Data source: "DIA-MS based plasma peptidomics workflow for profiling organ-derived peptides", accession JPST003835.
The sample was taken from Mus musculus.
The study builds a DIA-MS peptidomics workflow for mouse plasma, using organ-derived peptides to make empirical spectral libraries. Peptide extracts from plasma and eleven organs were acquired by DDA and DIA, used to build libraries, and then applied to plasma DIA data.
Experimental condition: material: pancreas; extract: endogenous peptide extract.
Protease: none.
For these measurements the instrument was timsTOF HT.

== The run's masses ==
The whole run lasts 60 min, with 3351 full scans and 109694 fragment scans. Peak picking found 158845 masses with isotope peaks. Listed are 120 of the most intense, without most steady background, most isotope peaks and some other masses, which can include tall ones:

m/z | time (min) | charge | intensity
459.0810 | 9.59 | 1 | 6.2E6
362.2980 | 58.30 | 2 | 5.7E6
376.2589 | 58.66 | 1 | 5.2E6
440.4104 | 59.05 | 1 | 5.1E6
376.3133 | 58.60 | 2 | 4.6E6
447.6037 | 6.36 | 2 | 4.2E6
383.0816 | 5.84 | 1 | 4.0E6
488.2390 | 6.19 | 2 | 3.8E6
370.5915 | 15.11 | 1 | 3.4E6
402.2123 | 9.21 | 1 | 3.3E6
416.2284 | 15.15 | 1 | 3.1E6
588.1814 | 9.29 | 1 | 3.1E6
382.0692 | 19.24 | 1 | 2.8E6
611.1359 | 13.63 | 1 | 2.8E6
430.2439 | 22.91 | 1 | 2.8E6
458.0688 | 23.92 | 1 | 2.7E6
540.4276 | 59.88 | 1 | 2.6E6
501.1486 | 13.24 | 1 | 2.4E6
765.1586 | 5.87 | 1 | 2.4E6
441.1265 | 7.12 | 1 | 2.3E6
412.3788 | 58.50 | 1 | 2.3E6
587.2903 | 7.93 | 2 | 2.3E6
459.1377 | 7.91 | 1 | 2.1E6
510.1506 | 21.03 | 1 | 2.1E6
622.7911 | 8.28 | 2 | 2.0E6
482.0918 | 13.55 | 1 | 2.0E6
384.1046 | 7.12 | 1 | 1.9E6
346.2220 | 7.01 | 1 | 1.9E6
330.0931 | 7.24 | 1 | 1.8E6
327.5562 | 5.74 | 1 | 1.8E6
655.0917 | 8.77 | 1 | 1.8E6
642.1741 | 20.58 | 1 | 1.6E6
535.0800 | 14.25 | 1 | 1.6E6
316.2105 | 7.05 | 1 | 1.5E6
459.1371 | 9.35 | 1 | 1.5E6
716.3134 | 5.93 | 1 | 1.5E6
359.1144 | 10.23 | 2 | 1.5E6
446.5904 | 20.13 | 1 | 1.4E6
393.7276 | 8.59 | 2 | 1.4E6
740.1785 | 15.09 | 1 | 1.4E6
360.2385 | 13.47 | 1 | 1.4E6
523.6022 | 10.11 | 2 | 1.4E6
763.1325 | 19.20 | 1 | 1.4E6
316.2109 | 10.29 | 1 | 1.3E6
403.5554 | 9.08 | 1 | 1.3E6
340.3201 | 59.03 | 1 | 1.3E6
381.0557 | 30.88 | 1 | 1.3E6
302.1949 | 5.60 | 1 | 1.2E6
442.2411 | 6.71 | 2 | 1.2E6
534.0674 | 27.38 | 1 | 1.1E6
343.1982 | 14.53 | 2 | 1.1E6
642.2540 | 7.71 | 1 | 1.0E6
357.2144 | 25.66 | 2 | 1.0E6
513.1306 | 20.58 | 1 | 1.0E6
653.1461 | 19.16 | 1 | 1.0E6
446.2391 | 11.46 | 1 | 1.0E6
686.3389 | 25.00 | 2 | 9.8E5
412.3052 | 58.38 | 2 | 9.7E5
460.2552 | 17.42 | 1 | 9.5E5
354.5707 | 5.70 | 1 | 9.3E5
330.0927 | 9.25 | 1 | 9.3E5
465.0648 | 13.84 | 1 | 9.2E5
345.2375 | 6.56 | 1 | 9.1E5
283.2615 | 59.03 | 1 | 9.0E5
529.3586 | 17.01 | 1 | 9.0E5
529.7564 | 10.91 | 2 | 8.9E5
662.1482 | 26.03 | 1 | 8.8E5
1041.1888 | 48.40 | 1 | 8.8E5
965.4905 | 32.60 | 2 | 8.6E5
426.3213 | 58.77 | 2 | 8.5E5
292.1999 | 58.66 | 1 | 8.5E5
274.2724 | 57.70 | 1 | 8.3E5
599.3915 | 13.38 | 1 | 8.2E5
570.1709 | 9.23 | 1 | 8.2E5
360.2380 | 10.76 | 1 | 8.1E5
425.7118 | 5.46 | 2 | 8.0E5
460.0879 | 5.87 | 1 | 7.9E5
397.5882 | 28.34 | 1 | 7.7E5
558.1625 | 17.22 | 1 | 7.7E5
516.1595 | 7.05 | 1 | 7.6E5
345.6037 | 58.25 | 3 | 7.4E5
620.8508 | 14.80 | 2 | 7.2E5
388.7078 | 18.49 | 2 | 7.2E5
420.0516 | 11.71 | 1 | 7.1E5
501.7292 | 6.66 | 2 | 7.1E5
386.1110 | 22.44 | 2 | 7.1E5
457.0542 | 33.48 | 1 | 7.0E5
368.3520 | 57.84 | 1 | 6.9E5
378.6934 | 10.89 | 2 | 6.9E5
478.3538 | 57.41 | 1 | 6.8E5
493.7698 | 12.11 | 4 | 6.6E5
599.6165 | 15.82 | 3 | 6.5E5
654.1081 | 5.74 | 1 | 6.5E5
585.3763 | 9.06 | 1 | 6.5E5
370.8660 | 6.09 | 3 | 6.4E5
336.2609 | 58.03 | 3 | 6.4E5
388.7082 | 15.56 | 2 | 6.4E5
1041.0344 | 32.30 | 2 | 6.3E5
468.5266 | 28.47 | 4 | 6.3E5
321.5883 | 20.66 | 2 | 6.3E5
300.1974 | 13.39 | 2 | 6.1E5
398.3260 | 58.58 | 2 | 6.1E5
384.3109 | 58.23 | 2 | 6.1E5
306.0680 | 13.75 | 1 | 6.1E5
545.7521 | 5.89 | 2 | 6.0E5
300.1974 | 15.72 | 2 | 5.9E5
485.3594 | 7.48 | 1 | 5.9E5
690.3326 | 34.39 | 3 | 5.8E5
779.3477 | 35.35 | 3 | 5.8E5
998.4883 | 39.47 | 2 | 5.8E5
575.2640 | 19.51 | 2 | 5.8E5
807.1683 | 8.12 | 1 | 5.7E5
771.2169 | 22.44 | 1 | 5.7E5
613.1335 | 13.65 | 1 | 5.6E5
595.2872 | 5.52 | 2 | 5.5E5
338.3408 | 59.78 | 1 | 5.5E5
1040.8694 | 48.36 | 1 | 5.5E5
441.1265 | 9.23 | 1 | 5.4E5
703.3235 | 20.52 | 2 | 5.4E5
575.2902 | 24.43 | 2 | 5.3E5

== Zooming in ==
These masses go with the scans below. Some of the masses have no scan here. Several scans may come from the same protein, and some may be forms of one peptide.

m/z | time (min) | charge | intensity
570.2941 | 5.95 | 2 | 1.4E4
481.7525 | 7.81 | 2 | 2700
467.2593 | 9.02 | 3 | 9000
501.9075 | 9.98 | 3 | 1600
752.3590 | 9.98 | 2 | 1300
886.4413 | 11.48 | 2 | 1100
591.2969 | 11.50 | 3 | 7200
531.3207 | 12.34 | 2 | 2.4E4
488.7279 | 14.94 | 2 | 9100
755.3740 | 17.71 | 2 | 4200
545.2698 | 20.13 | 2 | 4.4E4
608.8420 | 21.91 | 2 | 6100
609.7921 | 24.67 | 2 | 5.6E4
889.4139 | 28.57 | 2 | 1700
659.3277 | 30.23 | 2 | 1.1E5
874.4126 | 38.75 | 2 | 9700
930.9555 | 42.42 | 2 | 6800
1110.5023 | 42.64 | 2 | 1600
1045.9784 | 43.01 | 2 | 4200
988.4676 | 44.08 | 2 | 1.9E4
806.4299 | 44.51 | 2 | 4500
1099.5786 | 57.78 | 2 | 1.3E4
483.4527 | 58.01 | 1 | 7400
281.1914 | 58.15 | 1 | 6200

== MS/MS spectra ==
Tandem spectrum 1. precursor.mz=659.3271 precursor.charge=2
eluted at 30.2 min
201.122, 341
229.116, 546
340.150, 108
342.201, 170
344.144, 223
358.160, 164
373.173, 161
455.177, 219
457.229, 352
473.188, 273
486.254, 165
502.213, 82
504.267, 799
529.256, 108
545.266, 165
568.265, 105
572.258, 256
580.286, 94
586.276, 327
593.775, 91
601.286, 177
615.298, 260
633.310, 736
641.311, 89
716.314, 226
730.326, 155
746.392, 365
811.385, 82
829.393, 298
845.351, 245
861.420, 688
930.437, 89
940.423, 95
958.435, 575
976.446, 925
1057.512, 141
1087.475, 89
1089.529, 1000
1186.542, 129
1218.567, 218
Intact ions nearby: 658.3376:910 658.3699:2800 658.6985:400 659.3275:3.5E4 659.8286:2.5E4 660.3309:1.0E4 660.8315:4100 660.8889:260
Peak labels: 201.122 = a2, 229.116 = b2, 342.201 = b3, 344.144 = internal LDD, 358.160 = y3-H2O, 373.173 = internal EKD, 457.229 = b4, 473.188 = internal ELDD, 486.254 = y4-H2O, 502.213 = internal EKDE, 504.267 = y4, 529.256 = b9²⁺, 545.266 = y9²⁺, 572.258 = b5, 593.775 = b10²⁺, 601.286 = y10-NH3²⁺, 615.298 = y5-H2O, 633.310 = y5, 746.392 = y6, 861.420 = y7, 958.435 = y8-H2O, 976.446 = y8, 1057.512 = b9, 1089.529 = y9, 1186.542 = b10, 1218.567 = y10
Leading candidate: VELDDLEKDEL (confidence 0.99)
Protein: Protein disulfide-isomerase A6 (Pdia6, Q922R8)

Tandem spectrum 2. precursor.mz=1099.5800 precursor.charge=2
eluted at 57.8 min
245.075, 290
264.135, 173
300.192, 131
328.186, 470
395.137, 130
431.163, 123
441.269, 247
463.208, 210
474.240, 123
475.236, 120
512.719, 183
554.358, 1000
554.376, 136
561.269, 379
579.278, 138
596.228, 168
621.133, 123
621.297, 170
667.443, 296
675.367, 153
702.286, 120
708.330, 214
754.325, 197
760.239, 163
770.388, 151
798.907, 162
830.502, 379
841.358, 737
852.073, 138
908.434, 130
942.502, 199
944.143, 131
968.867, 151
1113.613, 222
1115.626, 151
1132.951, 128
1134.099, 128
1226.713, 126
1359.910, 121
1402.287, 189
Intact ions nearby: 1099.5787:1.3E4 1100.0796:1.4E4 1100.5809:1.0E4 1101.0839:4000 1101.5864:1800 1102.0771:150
Peak labels: 245.075 = y2-H2O, 300.192 = a3, 328.186 = b3, 441.269 = b4, 463.208 = y4, 554.358 = b5, 667.443 = b6, 754.325 = y7, 830.502 = b7, 841.358 = y8, 1113.613 = b10-H2O, 1226.713 = b11-H2O
Leading candidate: DLVILLYETALLSSGFSLED (confidence 0.90)
Protein: Heat shock protein HSP 90-alpha (Hsp90aa1, P07901)

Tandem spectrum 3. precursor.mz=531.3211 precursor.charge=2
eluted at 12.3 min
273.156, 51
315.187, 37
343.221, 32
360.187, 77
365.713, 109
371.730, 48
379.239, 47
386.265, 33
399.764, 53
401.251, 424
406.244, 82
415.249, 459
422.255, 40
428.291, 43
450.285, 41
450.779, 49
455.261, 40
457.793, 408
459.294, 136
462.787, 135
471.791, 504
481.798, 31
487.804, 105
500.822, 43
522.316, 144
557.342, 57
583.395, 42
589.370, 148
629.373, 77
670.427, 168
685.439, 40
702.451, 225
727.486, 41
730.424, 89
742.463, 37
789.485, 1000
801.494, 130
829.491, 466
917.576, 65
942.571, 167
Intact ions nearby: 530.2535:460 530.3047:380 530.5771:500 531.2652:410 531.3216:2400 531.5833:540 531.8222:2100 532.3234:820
Peak labels: 273.156 = b3, 315.187 = b6²⁺, 360.187 = b4, 365.713 = b7²⁺, 406.244 = b8-H2O²⁺, 415.249 = b8²⁺, 450.285 = y8-H2O²⁺, 450.779 = y8-NH3²⁺, 455.261 = b5-H2O, 459.294 = y8²⁺, 462.787 = b9-H2O²⁺, 471.791 = b9²⁺, 487.804 = y9²⁺, 522.316 = p-H2O²⁺, 589.370 = y5, 629.373 = b6, 702.451 = y6, 730.424 = b7, 789.485 = y7, 801.494 = a8, 829.491 = b8, 917.576 = y8, 942.571 = b9
Leading candidate: SGKSIRTVLT (confidence 0.99)
Protein: Alcohol dehydrogenase 1 (Adh1, P00329) (or a close relative)

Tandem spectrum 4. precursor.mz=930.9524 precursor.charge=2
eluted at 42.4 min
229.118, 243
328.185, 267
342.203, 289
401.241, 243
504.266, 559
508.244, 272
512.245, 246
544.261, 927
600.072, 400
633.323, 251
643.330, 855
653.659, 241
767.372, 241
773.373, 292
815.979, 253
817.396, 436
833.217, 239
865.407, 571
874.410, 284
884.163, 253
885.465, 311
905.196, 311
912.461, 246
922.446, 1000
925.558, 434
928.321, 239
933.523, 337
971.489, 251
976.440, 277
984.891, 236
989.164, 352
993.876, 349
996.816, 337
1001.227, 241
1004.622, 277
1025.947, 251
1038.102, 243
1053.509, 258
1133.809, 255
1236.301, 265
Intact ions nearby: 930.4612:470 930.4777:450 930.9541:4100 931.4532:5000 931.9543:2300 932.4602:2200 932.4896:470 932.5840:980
Relative to scan 1, this peptide measures about 543.25 Da heavier. The peaks in common include scan 1's y4 and y8. Moved by the same mass, divided by the ion's charge: scan 1's b10²⁺ to 865.407 (b15²⁺ here).
Peak labels: 229.118 = b2, 342.203 = b3, 504.266 = y4, 544.261 = b5, 643.330 = b6, 865.407 = b15²⁺, 874.410 = y15²⁺, 922.446 = p-NH3²⁺, 976.440 = y8
Leading candidate: IDLSDVELDDLEKDEL (confidence 0.99)
Protein: Protein disulfide-isomerase A6 (Pdia6, Q922R8)

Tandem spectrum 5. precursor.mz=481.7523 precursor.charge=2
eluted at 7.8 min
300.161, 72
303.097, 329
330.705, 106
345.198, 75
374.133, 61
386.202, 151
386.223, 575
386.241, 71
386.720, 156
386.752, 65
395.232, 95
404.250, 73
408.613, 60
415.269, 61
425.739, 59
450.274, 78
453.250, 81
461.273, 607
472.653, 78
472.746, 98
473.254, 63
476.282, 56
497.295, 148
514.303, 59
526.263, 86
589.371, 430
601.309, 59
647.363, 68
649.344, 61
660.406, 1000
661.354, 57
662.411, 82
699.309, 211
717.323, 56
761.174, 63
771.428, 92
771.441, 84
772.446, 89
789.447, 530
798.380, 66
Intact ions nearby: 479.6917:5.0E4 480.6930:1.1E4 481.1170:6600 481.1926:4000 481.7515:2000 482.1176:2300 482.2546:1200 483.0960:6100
Peak labels: 303.097 = b2, 330.705 = y7²⁺, 374.133 = b3, 386.202 = internal EAKG, 386.223 = y8-H2O²⁺, 386.241 = y4-H2O, 386.720 = y8-NH3²⁺, 395.232 = y8²⁺, 404.250 = y4, 461.273 = y5, 472.746 = p-H2O²⁺, 589.371 = y6, 660.406 = y7, 699.309 = b7-H2O, 717.323 = b7, 771.441 = y8-H2O, 789.447 = y8, 798.380 = b8-H2O
Leading candidate: [Acetyl]-MEAKGGTVK (confidence 0.99)
Protein: Annexin A4 (Anxa4, P97429)

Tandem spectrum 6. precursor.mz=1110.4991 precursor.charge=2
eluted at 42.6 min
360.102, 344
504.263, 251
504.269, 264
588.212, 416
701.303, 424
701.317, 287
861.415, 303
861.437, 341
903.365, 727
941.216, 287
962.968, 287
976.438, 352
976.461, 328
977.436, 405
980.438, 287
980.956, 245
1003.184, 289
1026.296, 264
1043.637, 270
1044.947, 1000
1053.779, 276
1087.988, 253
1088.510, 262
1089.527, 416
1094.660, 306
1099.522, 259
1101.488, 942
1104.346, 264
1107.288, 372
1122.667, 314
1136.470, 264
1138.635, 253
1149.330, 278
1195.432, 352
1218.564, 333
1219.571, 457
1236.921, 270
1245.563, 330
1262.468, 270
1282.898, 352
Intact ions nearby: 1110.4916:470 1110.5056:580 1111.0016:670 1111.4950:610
Relative to scan 4, the neutral mass is about 359.09 Da heavier. Shared peaks include scan 4's y4 and y8. Shifted by that mass, divided by the ion's charge: that scan's b2 to 588.212 (b5 here), b3 to 701.303 (b6 here), b5 to 903.365 (b8 here), b15²⁺ to 1044.947 (b18²⁺ here).
Peak labels: 360.102 = b3, 504.269 = y4, 588.212 = b5, 701.303 = b6, 861.415 = y7, 903.365 = b8, 976.438 = y8, 977.436 = y8 13C, 980.438 = b17²⁺, 1044.947 = b18²⁺, 1089.527 = y9, 1101.488 = p-H2O²⁺, 1218.564 = y10, 1219.571 = y10 13C
Leading candidate: EDDIDLSDVELDDLEKDEL (confidence 0.99)
Protein: Protein disulfide-isomerase A6 (Pdia6, Q922R8)

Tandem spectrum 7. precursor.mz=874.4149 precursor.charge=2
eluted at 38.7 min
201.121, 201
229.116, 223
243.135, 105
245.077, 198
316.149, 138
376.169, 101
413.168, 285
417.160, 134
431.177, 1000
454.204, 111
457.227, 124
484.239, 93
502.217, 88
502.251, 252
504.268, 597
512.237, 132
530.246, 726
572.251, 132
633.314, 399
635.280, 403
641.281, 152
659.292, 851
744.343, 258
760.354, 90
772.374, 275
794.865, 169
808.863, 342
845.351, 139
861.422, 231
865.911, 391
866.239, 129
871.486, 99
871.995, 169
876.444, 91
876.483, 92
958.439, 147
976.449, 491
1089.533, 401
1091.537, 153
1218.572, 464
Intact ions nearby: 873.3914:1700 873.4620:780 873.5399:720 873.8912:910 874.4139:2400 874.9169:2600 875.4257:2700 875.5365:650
Compared with scan 4, the neutral mass is about 113.08 Da lighter. Shared peaks include that scan's y4 and y8. Shifted by that mass, divided by the ion's charge: scan 4's b5 to 431.177 (b4 here), b6 to 530.246 (b5 here), b15²⁺ to 808.863 (b14²⁺ here).
Peak labels: 201.121 = a2, 229.116 = b2, 243.135 = y2-H2O, 245.077 = internal DE, 316.149 = b3, 376.169 = y3, 413.168 = b4-H2O, 431.177 = b4, 457.227 = internal DVEL, 502.217 = internal EKDE, 502.251 = a5, 504.268 = y4, 512.237 = b5-H2O, 530.246 = b5, 633.314 = y5, 641.281 = b6-H2O, 659.292 = b6, 744.343 = b13²⁺, 760.354 = y13²⁺, 772.374 = b7, 808.863 = b14²⁺, 861.422 = y7, 958.439 = y8-H2O, 976.449 = y8, 1089.533 = y9, 1218.572 = y10
Leading candidate: DLSDVELDDLEKDEL (confidence 0.99)
Protein: Protein disulfide-isomerase A6 (Pdia6, Q922R8)

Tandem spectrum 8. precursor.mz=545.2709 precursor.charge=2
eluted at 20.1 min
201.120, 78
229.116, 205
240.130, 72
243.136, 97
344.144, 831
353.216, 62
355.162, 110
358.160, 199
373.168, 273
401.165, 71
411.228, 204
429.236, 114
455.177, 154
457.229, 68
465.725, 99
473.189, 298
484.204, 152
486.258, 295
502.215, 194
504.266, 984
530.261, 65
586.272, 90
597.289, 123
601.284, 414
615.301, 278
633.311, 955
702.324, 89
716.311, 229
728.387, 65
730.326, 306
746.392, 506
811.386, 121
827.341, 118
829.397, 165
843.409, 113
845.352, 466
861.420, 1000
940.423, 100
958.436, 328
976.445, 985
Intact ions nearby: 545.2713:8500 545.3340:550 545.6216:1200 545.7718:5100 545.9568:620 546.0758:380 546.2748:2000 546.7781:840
Compared with scan 1, this peptide measures about 228.11 Da lighter. The peaks in common include that scan's y4, y5, y6, y7 and y8. Moved by the same mass: scan 1's b4 to 229.116 (b2 here), b5 to 344.144 (b3 here), b9 to 829.397 (b7 here), b10 to 958.436 (b8 here).
Peak labels: 201.120 = a2, 229.116 = b2, 243.136 = y2-H2O, 344.144 = b3, 358.160 = y3-H2O, 429.236 = a4, 457.229 = b4, 473.189 = internal DDLE, 486.258 = y4-H2O, 502.215 = internal EKDE, 504.266 = y4, 586.272 = b5, 615.301 = y5-H2O, 633.311 = y5, 728.387 = y6-H2O, 746.392 = y6, 811.386 = b7-H2O, 829.397 = b7, 843.409 = y7-H2O, 861.420 = y7, 940.423 = b8-H2O, 958.436 = b8, 976.445 = y8
Leading candidate: LDDLEKDEL (confidence 0.99)
Protein: Protein disulfide-isomerase A6 (Pdia6, Q922R8)

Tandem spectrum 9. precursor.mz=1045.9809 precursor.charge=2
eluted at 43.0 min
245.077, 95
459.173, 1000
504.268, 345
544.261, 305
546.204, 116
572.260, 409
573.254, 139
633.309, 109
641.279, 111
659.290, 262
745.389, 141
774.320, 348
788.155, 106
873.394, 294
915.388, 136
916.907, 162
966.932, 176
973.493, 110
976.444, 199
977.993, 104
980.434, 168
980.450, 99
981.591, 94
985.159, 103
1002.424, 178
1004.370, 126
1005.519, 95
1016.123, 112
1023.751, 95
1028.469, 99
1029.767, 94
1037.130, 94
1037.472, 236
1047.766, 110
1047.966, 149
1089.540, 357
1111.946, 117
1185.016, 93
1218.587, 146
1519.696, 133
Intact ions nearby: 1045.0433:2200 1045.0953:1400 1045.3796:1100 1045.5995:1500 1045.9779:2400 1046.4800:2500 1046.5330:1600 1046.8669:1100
Against scan 6, this peptide measures about 129.04 Da lighter. Shared peaks include scan 6's y4, y8, y9 and y10. Moved by the same mass, divided by the ion's charge: that scan's b5 to 459.173 (b4 here), b6 to 572.260 (b5 here), b8 to 774.320 (b7 here), b18²⁺ to 980.434 (b17²⁺ here).
Peak labels: 245.077 = internal DE, 459.173 = b4, 504.268 = y4, 544.261 = a5, 572.260 = b5, 633.309 = y5, 641.279 = b6-H2O, 659.290 = b6, 774.320 = b7, 873.394 = b8, 976.444 = y8, 980.434 = b17²⁺, 1002.424 = b9, 1037.472 = p-NH3²⁺, 1089.540 = y9, 1218.587 = y10, 1519.696 = y13
Leading candidate: DDIDLSDVELDDLEKDEL (confidence 0.99)
Protein: Protein disulfide-isomerase A6 (Pdia6, Q922R8)

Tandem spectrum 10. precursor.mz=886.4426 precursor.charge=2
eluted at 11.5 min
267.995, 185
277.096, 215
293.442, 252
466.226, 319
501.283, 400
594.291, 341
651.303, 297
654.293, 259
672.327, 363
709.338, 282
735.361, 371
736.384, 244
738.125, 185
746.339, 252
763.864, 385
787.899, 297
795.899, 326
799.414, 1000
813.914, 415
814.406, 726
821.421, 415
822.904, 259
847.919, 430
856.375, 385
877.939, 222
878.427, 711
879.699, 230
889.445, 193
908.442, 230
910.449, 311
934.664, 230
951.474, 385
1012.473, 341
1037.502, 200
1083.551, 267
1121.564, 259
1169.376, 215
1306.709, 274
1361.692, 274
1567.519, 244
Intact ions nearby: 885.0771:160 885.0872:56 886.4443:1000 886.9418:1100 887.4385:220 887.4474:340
Peak labels: 466.226 = y4, 594.291 = y5, 651.303 = y6, 735.361 = b14²⁺, 736.384 = b7, 763.864 = b15²⁺, 821.421 = y8, 877.939 = p-NH3²⁺, 908.442 = y9, 951.474 = b9, 1121.564 = b11
Leading candidate: AVNADKHQSLGGQYGVQ (confidence 0.99)
Protein: Protein disulfide-isomerase A6 (Pdia6, Q922R8)

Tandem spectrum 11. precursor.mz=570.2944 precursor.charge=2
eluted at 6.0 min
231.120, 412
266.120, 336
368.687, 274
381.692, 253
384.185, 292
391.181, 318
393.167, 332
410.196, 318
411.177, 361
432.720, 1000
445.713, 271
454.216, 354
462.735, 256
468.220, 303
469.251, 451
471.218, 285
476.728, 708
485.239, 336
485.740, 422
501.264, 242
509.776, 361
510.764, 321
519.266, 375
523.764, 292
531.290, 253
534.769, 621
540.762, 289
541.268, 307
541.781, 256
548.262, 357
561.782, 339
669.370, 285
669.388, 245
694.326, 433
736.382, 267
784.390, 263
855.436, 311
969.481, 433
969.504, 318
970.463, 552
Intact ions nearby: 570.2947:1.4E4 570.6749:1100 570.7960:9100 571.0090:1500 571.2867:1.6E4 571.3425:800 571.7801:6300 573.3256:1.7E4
Peak labels: 368.687 = b7²⁺, 384.185 = y7-NH3²⁺, 432.720 = b8²⁺, 471.218 = b5, 476.728 = y9-NH3²⁺, 485.239 = y9²⁺, 523.764 = b10-H2O²⁺, 534.769 = y10²⁺, 541.268 = y5, 561.782 = p-NH3²⁺, 669.370 = y6, 736.382 = b7, 784.390 = y7, 855.436 = y8, 969.481 = y9
Leading candidate: AVNADKHQSLG (confidence 0.99)
Protein: Protein disulfide-isomerase A6 (Pdia6, Q922R8)

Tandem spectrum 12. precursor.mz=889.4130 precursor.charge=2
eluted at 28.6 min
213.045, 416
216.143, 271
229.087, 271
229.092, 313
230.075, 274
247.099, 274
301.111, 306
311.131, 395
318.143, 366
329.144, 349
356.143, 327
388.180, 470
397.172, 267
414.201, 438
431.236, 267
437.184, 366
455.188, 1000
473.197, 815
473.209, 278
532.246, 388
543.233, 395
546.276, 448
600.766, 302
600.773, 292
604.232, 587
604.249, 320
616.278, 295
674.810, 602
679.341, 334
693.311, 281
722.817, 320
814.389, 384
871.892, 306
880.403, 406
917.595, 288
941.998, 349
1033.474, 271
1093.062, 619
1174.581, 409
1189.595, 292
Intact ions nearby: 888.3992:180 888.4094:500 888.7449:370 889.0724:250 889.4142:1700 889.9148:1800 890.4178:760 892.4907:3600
Peak labels: 229.092 = y2-H2O, 230.075 = y2-NH3, 247.099 = y2, 301.111 = y3-NH3, 311.131 = b4-H2O, 318.143 = y3, 329.144 = b4, 414.201 = y4-NH3, 455.188 = b6-H2O, 473.197 = b6, 543.233 = y5-NH3, 600.773 = b12-H2O²⁺, 604.232 = b7, 814.389 = b16-H2O²⁺, 880.403 = p-H2O²⁺, 1174.581 = y10
Leading candidate: [Acetyl]-AASGSGMAQKTWELANN (confidence 0.90)
Protein: COP9 signalosome complex subunit 5 (Cops5, O35864)

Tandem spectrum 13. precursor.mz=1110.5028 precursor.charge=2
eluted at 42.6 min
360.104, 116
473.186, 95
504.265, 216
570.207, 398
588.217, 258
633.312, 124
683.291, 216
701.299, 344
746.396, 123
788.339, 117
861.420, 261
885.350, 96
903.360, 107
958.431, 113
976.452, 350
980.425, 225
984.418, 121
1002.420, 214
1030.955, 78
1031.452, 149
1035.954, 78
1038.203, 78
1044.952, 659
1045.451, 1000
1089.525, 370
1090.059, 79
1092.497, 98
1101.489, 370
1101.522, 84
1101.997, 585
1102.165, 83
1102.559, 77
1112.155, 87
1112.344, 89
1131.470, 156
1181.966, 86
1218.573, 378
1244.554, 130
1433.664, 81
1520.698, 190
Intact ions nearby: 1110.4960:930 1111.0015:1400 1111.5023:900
The same precursor as scan 6 and at about the same time. Shared peaks include that scan's b8, b17²⁺, b18²⁺, y4, y7, y8, y9 and y10.
Peak labels: 360.104 = b3, 473.186 = b4, 504.265 = y4, 570.207 = b5-H2O, 588.217 = b5, 633.312 = y5, 683.291 = b6-H2O, 701.299 = b6, 746.396 = y6, 788.339 = b7, 861.420 = y7, 885.350 = b8-H2O, 903.360 = b8, 958.431 = y8-H2O, 976.452 = y8, 980.425 = b17²⁺, 984.418 = b9-H2O, 1002.420 = b9, 1035.954 = b18-H2O²⁺, 1044.952 = b18²⁺, 1045.451 = b18²⁺ 13C, 1089.525 = y9, 1101.489 = p-H2O²⁺, 1101.997 = p-NH3²⁺, 1131.470 = b10, 1218.573 = y10, 1244.554 = b11
Leading candidate: EDDIDLSDVELDDLEKDEL (confidence 0.99)
Protein: Protein disulfide-isomerase A6 (Pdia6, Q922R8)

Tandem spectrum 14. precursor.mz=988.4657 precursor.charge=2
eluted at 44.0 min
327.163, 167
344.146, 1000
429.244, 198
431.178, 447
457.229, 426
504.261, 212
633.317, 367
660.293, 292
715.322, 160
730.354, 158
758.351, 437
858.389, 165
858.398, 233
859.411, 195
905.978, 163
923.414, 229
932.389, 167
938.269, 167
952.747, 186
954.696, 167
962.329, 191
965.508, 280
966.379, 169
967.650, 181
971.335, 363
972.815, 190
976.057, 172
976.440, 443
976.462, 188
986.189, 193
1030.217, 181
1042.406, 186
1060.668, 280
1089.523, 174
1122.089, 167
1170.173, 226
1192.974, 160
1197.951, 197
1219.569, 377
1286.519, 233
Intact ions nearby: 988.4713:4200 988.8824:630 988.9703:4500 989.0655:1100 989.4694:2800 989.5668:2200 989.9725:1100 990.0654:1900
Relative to scan 4, this peptide measures about 115.03 Da heavier. The peaks in common include scan 4's y4 and y8. Shifted by that mass: that scan's b2 to 344.146 (b3 here), b3 to 457.229 (b4 here), b6 to 758.351 (b7 here).
Peak labels: 344.146 = b3, 431.178 = internal DLSD, 457.229 = b4, 504.261 = y4, 633.317 = y5, 730.354 = a7, 758.351 = b7, 858.398 = b15²⁺, 976.440 = y8, 1089.523 = y9
Leading candidate: DIDLSDVELDDLEKDEL (confidence 0.99)
Protein: Protein disulfide-isomerase A6 (Pdia6, Q922R8)

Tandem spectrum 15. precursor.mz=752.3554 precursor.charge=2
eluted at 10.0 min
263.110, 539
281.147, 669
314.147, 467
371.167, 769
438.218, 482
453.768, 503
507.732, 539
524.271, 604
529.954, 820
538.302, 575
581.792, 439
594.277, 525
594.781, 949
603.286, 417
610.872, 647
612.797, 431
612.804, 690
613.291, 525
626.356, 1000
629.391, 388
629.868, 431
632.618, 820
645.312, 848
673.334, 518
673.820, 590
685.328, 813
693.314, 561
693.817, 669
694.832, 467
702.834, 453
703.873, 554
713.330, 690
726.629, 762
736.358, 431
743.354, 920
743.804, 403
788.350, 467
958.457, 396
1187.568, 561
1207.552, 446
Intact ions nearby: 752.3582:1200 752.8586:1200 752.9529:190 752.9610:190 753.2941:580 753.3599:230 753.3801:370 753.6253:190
Peak labels: 281.147 = y2, 524.271 = y4, 594.277 = y10²⁺, 603.286 = b12-H2O²⁺, 673.334 = y12²⁺, 693.817 = b13²⁺, 743.354 = p-H2O²⁺, 958.457 = y7, 1187.568 = y10
Leading candidate: GTGTGTAYDRKDYV (confidence 0.90)
Protein: Claudin-3 (Cldn3, Q9Z0G9)

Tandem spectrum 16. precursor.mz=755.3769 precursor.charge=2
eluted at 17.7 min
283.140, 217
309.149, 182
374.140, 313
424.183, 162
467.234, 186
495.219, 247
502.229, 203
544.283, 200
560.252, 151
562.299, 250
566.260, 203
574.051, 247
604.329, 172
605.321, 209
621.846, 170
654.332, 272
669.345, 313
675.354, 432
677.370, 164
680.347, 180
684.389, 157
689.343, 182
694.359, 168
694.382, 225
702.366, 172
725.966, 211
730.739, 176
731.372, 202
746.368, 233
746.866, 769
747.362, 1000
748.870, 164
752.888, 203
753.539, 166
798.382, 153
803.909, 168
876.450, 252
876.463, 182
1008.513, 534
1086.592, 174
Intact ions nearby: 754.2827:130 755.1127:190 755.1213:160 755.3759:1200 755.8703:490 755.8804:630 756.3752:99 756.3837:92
Against scan 5, this peptide measures about 547.25 Da heavier. The peaks in common include that scan's b3. Moved by the same mass, divided by the ion's charge: scan 5's y5 to 1008.513 (y11 here), y7²⁺ to 604.329 (y13²⁺ here).
Peak labels: 374.140 = b3, 424.183 = y4, 467.234 = y10-H2O²⁺, 495.219 = y5, 502.229 = b4, 566.260 = y6, 604.329 = y13²⁺, 680.347 = b14-H2O²⁺, 689.343 = b14²⁺, 694.359 = y7, 746.368 = p-H2O²⁺, 746.866 = p-NH3²⁺, 747.362 = p-NH3²⁺ 13C, 798.382 = b8-H2O, 876.463 = y9-H2O, 1008.513 = y11
Leading candidate: [Acetyl]-MEAKGGTVKAASGFN (confidence 0.99)
Protein: Annexin A4 (Anxa4, P97429)

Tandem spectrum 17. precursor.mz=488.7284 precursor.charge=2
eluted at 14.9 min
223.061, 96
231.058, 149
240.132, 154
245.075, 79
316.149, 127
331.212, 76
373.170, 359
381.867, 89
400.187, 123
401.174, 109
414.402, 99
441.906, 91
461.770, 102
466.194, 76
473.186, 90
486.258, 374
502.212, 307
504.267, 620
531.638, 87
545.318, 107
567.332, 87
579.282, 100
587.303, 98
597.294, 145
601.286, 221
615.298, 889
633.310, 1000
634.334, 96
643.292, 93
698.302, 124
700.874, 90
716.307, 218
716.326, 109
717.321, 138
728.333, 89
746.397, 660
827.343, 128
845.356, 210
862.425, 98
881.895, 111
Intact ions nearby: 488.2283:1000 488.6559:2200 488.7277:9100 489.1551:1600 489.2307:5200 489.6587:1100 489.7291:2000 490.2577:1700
Against scan 8, the neutral mass is about 113.08 Da lighter. Recurring here: scan 8's y4, y5 and y6. Shifted by that mass: that scan's b3 to 231.058 (b2 here), b5 to 473.186 (b4 here), b7 to 716.307 (b6 here), b8 to 845.356 (b7 here).
Peak labels: 231.058 = b2, 245.075 = internal DE, 316.149 = a3, 373.170 = internal EKD, 473.186 = b4, 486.258 = y4-H2O, 502.212 = internal EKDE, 504.267 = y4, 601.286 = b5, 615.298 = y5-H2O, 633.310 = y5, 698.302 = b6-H2O, 716.307 = b6, 746.397 = y6, 827.343 = b7-H2O, 845.356 = b7
Leading candidate: DDLEKDEL (confidence 0.99)
Protein: Protein disulfide-isomerase A6 (Pdia6, Q922R8)

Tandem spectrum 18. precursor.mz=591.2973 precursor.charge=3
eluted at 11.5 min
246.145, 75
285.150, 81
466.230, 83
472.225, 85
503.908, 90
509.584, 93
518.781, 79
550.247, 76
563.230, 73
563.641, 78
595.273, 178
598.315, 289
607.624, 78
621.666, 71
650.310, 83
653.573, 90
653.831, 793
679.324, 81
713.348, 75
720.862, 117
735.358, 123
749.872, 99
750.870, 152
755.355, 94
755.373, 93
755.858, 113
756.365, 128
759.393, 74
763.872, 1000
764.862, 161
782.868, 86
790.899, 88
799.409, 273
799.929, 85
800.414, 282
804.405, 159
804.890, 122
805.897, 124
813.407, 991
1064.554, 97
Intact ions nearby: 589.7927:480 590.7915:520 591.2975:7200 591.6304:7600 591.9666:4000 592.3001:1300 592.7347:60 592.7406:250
Same neutral mass as scan 10, in a different charge state and at about the same time. Recurring here: scan 10's b14²⁺, b15²⁺ and y4.
Peak labels: 246.145 = y2, 285.150 = b3, 466.230 = y4, 653.831 = b13²⁺, 735.358 = b14²⁺, 755.355 = b15-NH3²⁺, 755.858 = b15-NH3²⁺ 13C, 756.365 = b15-NH3²⁺ 13C2, 763.872 = b15²⁺, 804.405 = b16-H2O²⁺, 804.890 = b16-NH3²⁺, 813.407 = b16²⁺, 1064.554 = b10
Leading candidate: AVNADKHQSLGGQYGVQ (confidence 0.90)
Protein: Protein disulfide-isomerase A6 (Pdia6, Q922R8)

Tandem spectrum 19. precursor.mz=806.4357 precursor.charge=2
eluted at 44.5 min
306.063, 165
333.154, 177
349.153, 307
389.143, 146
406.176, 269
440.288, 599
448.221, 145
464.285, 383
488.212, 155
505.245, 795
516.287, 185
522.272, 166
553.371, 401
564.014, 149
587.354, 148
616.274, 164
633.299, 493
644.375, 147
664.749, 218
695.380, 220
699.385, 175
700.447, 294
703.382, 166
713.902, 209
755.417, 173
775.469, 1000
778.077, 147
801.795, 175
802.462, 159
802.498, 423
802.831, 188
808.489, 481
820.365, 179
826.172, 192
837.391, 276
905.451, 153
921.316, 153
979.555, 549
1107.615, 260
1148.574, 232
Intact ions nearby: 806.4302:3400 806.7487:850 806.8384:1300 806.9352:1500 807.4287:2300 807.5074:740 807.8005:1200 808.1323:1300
Peak labels: 333.154 = internal QGF, 349.153 = b3, 389.143 = b4-NH3, 406.176 = b4, 440.288 = internal PTIK, 448.221 = internal QYGV, 464.285 = y4, 488.212 = b5-NH3, 505.245 = b5, 553.371 = internal PTIKI, 616.274 = b6-NH3, 633.299 = b6, 695.380 = b13²⁺, 713.902 = y13²⁺, 775.469 = y7, 820.365 = b8-NH3, 837.391 = b8, 979.555 = y9, 1107.615 = y10, 1148.574 = b11
Leading candidate: GQYGVQGFPTIKIFG (confidence 0.99)
Protein: Protein disulfide-isomerase A6 (Pdia6, Q922R8)

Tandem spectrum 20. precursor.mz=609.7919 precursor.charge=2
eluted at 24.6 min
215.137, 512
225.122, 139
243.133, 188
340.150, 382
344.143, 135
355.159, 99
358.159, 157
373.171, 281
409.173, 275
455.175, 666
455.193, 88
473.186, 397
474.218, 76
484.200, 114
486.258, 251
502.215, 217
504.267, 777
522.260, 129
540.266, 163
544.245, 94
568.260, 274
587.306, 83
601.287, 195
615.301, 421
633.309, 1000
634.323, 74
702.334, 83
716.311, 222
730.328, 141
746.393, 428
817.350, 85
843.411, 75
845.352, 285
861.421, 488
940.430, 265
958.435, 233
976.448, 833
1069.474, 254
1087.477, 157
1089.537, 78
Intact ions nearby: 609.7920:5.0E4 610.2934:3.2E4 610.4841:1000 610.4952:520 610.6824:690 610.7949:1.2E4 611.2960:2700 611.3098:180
Compared with scan 1, the neutral mass is about 99.07 Da lighter. Recurring here: that scan's y4, y5, y6, y7, y8 and y9. Shifted by that mass: that scan's b3 to 243.133 (b2 here), b4 to 358.159 (b3 here), b5 to 473.186 (b4 here), b9 to 958.435 (b8 here), b10 to 1087.477 (b9 here).
Peak labels: 215.137 = a2, 225.122 = b2-H2O, 243.133 = b2, 340.150 = b3-H2O, 344.143 = internal LDD, 355.159 = internal EKD-H2O, 358.159 = b3, 373.171 = internal EKD, 455.175 = b4-H2O, 473.186 = b4, 486.258 = y4-H2O, 502.215 = internal EKDE, 504.267 = y4, 544.245 = b9²⁺, 568.260 = b5-H2O, 615.301 = y5-H2O, 633.309 = y5, 746.393 = y6, 843.411 = b7, 861.421 = y7, 940.430 = b8-H2O, 958.435 = b8, 976.448 = y8, 1069.474 = b9-H2O, 1087.477 = b9, 1089.537 = y9
Leading candidate: ELDDLEKDEL (confidence 0.99)
Protein: Protein disulfide-isomerase A6 (Pdia6, Q922R8)

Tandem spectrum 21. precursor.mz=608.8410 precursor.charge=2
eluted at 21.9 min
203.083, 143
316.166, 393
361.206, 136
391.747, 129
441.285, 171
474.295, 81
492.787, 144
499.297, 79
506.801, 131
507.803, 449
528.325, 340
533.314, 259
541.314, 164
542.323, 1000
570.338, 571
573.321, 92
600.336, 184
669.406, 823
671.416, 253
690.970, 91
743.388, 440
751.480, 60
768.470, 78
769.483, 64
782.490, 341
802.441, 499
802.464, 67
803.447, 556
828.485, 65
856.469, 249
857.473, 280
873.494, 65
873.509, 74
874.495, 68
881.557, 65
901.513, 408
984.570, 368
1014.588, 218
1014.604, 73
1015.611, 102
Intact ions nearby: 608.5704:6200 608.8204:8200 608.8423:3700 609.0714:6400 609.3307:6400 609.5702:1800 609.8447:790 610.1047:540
Peak labels: 203.083 = b2, 316.166 = b3, 361.206 = y3, 474.295 = y4, 492.787 = b9²⁺, 507.803 = y9²⁺, 533.314 = b10-H2O²⁺, 542.323 = b10²⁺, 573.321 = y10²⁺, 600.336 = p-NH3²⁺, 743.388 = b7, 802.441 = y7, 856.469 = b8, 901.513 = y8, 984.570 = b9, 1014.588 = y9
Leading candidate: AMLVGRDLKVD (confidence 0.99)
Protein: Leukotriene A-4 hydrolase (Lta4h, P24527)

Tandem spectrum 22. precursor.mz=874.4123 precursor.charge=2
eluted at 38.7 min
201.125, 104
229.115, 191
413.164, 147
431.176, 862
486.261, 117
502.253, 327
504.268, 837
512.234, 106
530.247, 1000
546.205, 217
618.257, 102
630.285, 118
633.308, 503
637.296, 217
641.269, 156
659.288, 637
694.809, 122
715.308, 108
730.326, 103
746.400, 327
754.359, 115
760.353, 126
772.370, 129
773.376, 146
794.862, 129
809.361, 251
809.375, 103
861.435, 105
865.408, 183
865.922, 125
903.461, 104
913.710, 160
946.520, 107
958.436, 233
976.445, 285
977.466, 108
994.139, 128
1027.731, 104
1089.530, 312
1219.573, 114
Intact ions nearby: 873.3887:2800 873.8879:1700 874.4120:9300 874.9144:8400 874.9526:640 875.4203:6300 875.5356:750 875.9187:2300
The same precursor as scan 7 and at about the same time. The peaks in common include scan 7's b5, b6, b7, y4, y5, y8, y9 and y13²⁺.
Peak labels: 201.125 = a2, 229.115 = b2, 413.164 = b4-H2O, 431.176 = b4, 486.261 = y4-H2O, 502.253 = a5, 504.268 = y4, 512.234 = b5-H2O, 530.247 = b5, 633.308 = y5, 641.269 = b6-H2O, 659.288 = b6, 746.400 = y6, 754.359 = b7-H2O, 760.353 = y13²⁺, 772.370 = b7, 865.408 = p-H2O²⁺, 958.436 = y8-H2O, 976.445 = y8, 1089.530 = y9
Leading candidate: DLSDVELDDLEKDEL (confidence 0.99)
Protein: Protein disulfide-isomerase A6 (Pdia6, Q922R8)

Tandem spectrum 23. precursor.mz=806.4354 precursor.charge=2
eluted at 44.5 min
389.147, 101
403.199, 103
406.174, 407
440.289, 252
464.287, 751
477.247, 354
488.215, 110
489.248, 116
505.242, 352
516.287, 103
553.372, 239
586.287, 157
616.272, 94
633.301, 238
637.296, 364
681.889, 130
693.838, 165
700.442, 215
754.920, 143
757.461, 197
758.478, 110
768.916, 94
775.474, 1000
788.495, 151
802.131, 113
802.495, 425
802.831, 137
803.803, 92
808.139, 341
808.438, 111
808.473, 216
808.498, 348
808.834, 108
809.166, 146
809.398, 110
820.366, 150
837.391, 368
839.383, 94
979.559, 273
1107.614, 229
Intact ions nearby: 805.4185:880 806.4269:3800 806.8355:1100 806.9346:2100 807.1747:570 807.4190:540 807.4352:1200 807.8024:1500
Same precursor as scan 19 and at about the same time. Recurring here: scan 19's b4, b5, b6, b8, y4, y7, y9 and y10.
Peak labels: 389.147 = b4-NH3, 403.199 = internal GFPT, 406.174 = b4, 440.289 = internal PTIK, 464.287 = y4, 477.247 = a5, 488.215 = b5-NH3, 505.242 = b5, 553.372 = internal PTIKI, 616.272 = b6-NH3, 633.301 = b6, 700.442 = internal PTIKIF, 757.461 = y7-H2O, 768.916 = b14²⁺, 775.474 = y7, 809.398 = a8, 820.366 = b8-NH3, 837.391 = b8, 979.559 = y9, 1107.614 = y10
Leading candidate: GQYGVQGFPTIKIFG (confidence 0.90)
Protein: Protein disulfide-isomerase A6 (Pdia6, Q922R8)

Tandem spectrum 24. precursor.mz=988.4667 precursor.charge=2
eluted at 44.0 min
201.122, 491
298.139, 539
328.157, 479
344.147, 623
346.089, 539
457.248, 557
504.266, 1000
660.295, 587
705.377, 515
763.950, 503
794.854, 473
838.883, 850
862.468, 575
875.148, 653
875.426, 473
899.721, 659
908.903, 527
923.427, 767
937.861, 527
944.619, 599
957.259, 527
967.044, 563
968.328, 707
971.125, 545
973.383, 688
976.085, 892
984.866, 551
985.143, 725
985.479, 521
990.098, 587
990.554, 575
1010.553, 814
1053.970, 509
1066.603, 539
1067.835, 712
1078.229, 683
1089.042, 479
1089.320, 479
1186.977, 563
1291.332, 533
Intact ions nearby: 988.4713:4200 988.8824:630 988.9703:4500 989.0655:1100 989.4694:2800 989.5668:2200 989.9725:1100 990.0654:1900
Peak labels: 201.122 = a2, 344.147 = b3, 504.266 = y4
Leading candidate: DIDLSDVELDDLEKDEL (confidence 0.60) / something unlisted (confidence 0.40)
Protein: Protein disulfide-isomerase A6 (Pdia6, Q922R8), if the peptide is right

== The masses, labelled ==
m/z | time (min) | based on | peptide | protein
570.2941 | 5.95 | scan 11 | AVNADKHQSLG | Pdia6
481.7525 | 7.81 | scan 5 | [Acetyl]-MEAKGGTVK | Anxa4
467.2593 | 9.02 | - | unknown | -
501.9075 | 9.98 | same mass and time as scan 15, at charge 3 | GTGTGTAYDRKDYV | Cldn3
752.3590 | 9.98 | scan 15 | GTGTGTAYDRKDYV | Cldn3
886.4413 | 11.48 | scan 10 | AVNADKHQSLGGQYGVQ | Pdia6
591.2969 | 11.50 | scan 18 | AVNADKHQSLGGQYGVQ | Pdia6
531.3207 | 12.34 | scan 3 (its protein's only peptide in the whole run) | SGKSIRTVLT | Adh1 (or a close relative) (rests on one peptide)
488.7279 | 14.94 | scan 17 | DDLEKDEL | Pdia6
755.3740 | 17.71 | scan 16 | [Acetyl]-MEAKGGTVKAASGFN | Anxa4
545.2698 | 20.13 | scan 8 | LDDLEKDEL | Pdia6
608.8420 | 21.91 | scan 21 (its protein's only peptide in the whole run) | AMLVGRDLKVD | Lta4h (rests on one peptide)
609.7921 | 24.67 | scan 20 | ELDDLEKDEL | Pdia6
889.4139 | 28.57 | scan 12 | [Acetyl]-AASGSGMAQKTWELANN | Cops5
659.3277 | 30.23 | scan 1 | VELDDLEKDEL | Pdia6
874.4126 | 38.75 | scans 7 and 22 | DLSDVELDDLEKDEL | Pdia6
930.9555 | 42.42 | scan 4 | IDLSDVELDDLEKDEL | Pdia6
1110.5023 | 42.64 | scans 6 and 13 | EDDIDLSDVELDDLEKDEL | Pdia6
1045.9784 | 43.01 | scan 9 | DDIDLSDVELDDLEKDEL | Pdia6
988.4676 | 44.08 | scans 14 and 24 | DIDLSDVELDDLEKDEL | Pdia6
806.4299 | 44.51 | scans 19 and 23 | GQYGVQGFPTIKIFG | Pdia6
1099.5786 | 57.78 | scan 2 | DLVILLYETALLSSGFSLED | Hsp90aa1
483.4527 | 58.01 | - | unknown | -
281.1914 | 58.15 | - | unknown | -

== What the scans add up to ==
- Scans 1, 4, 6, 7, 8, 9, 10, 11, 13, 14, 17, 18, 19, 20, 22 and 23: 12 peptides of Protein disulfide-isomerase A6 (Pdia6, Q922R8). These scans cover residues 80-105 and 422-440 of its 440 residues. Scan 24 may belong here too.
- Scans 5 and 16: 2 peptides of Annexin A4 (Anxa4, P97429). These scans cover residues 1-15 of its 319 residues.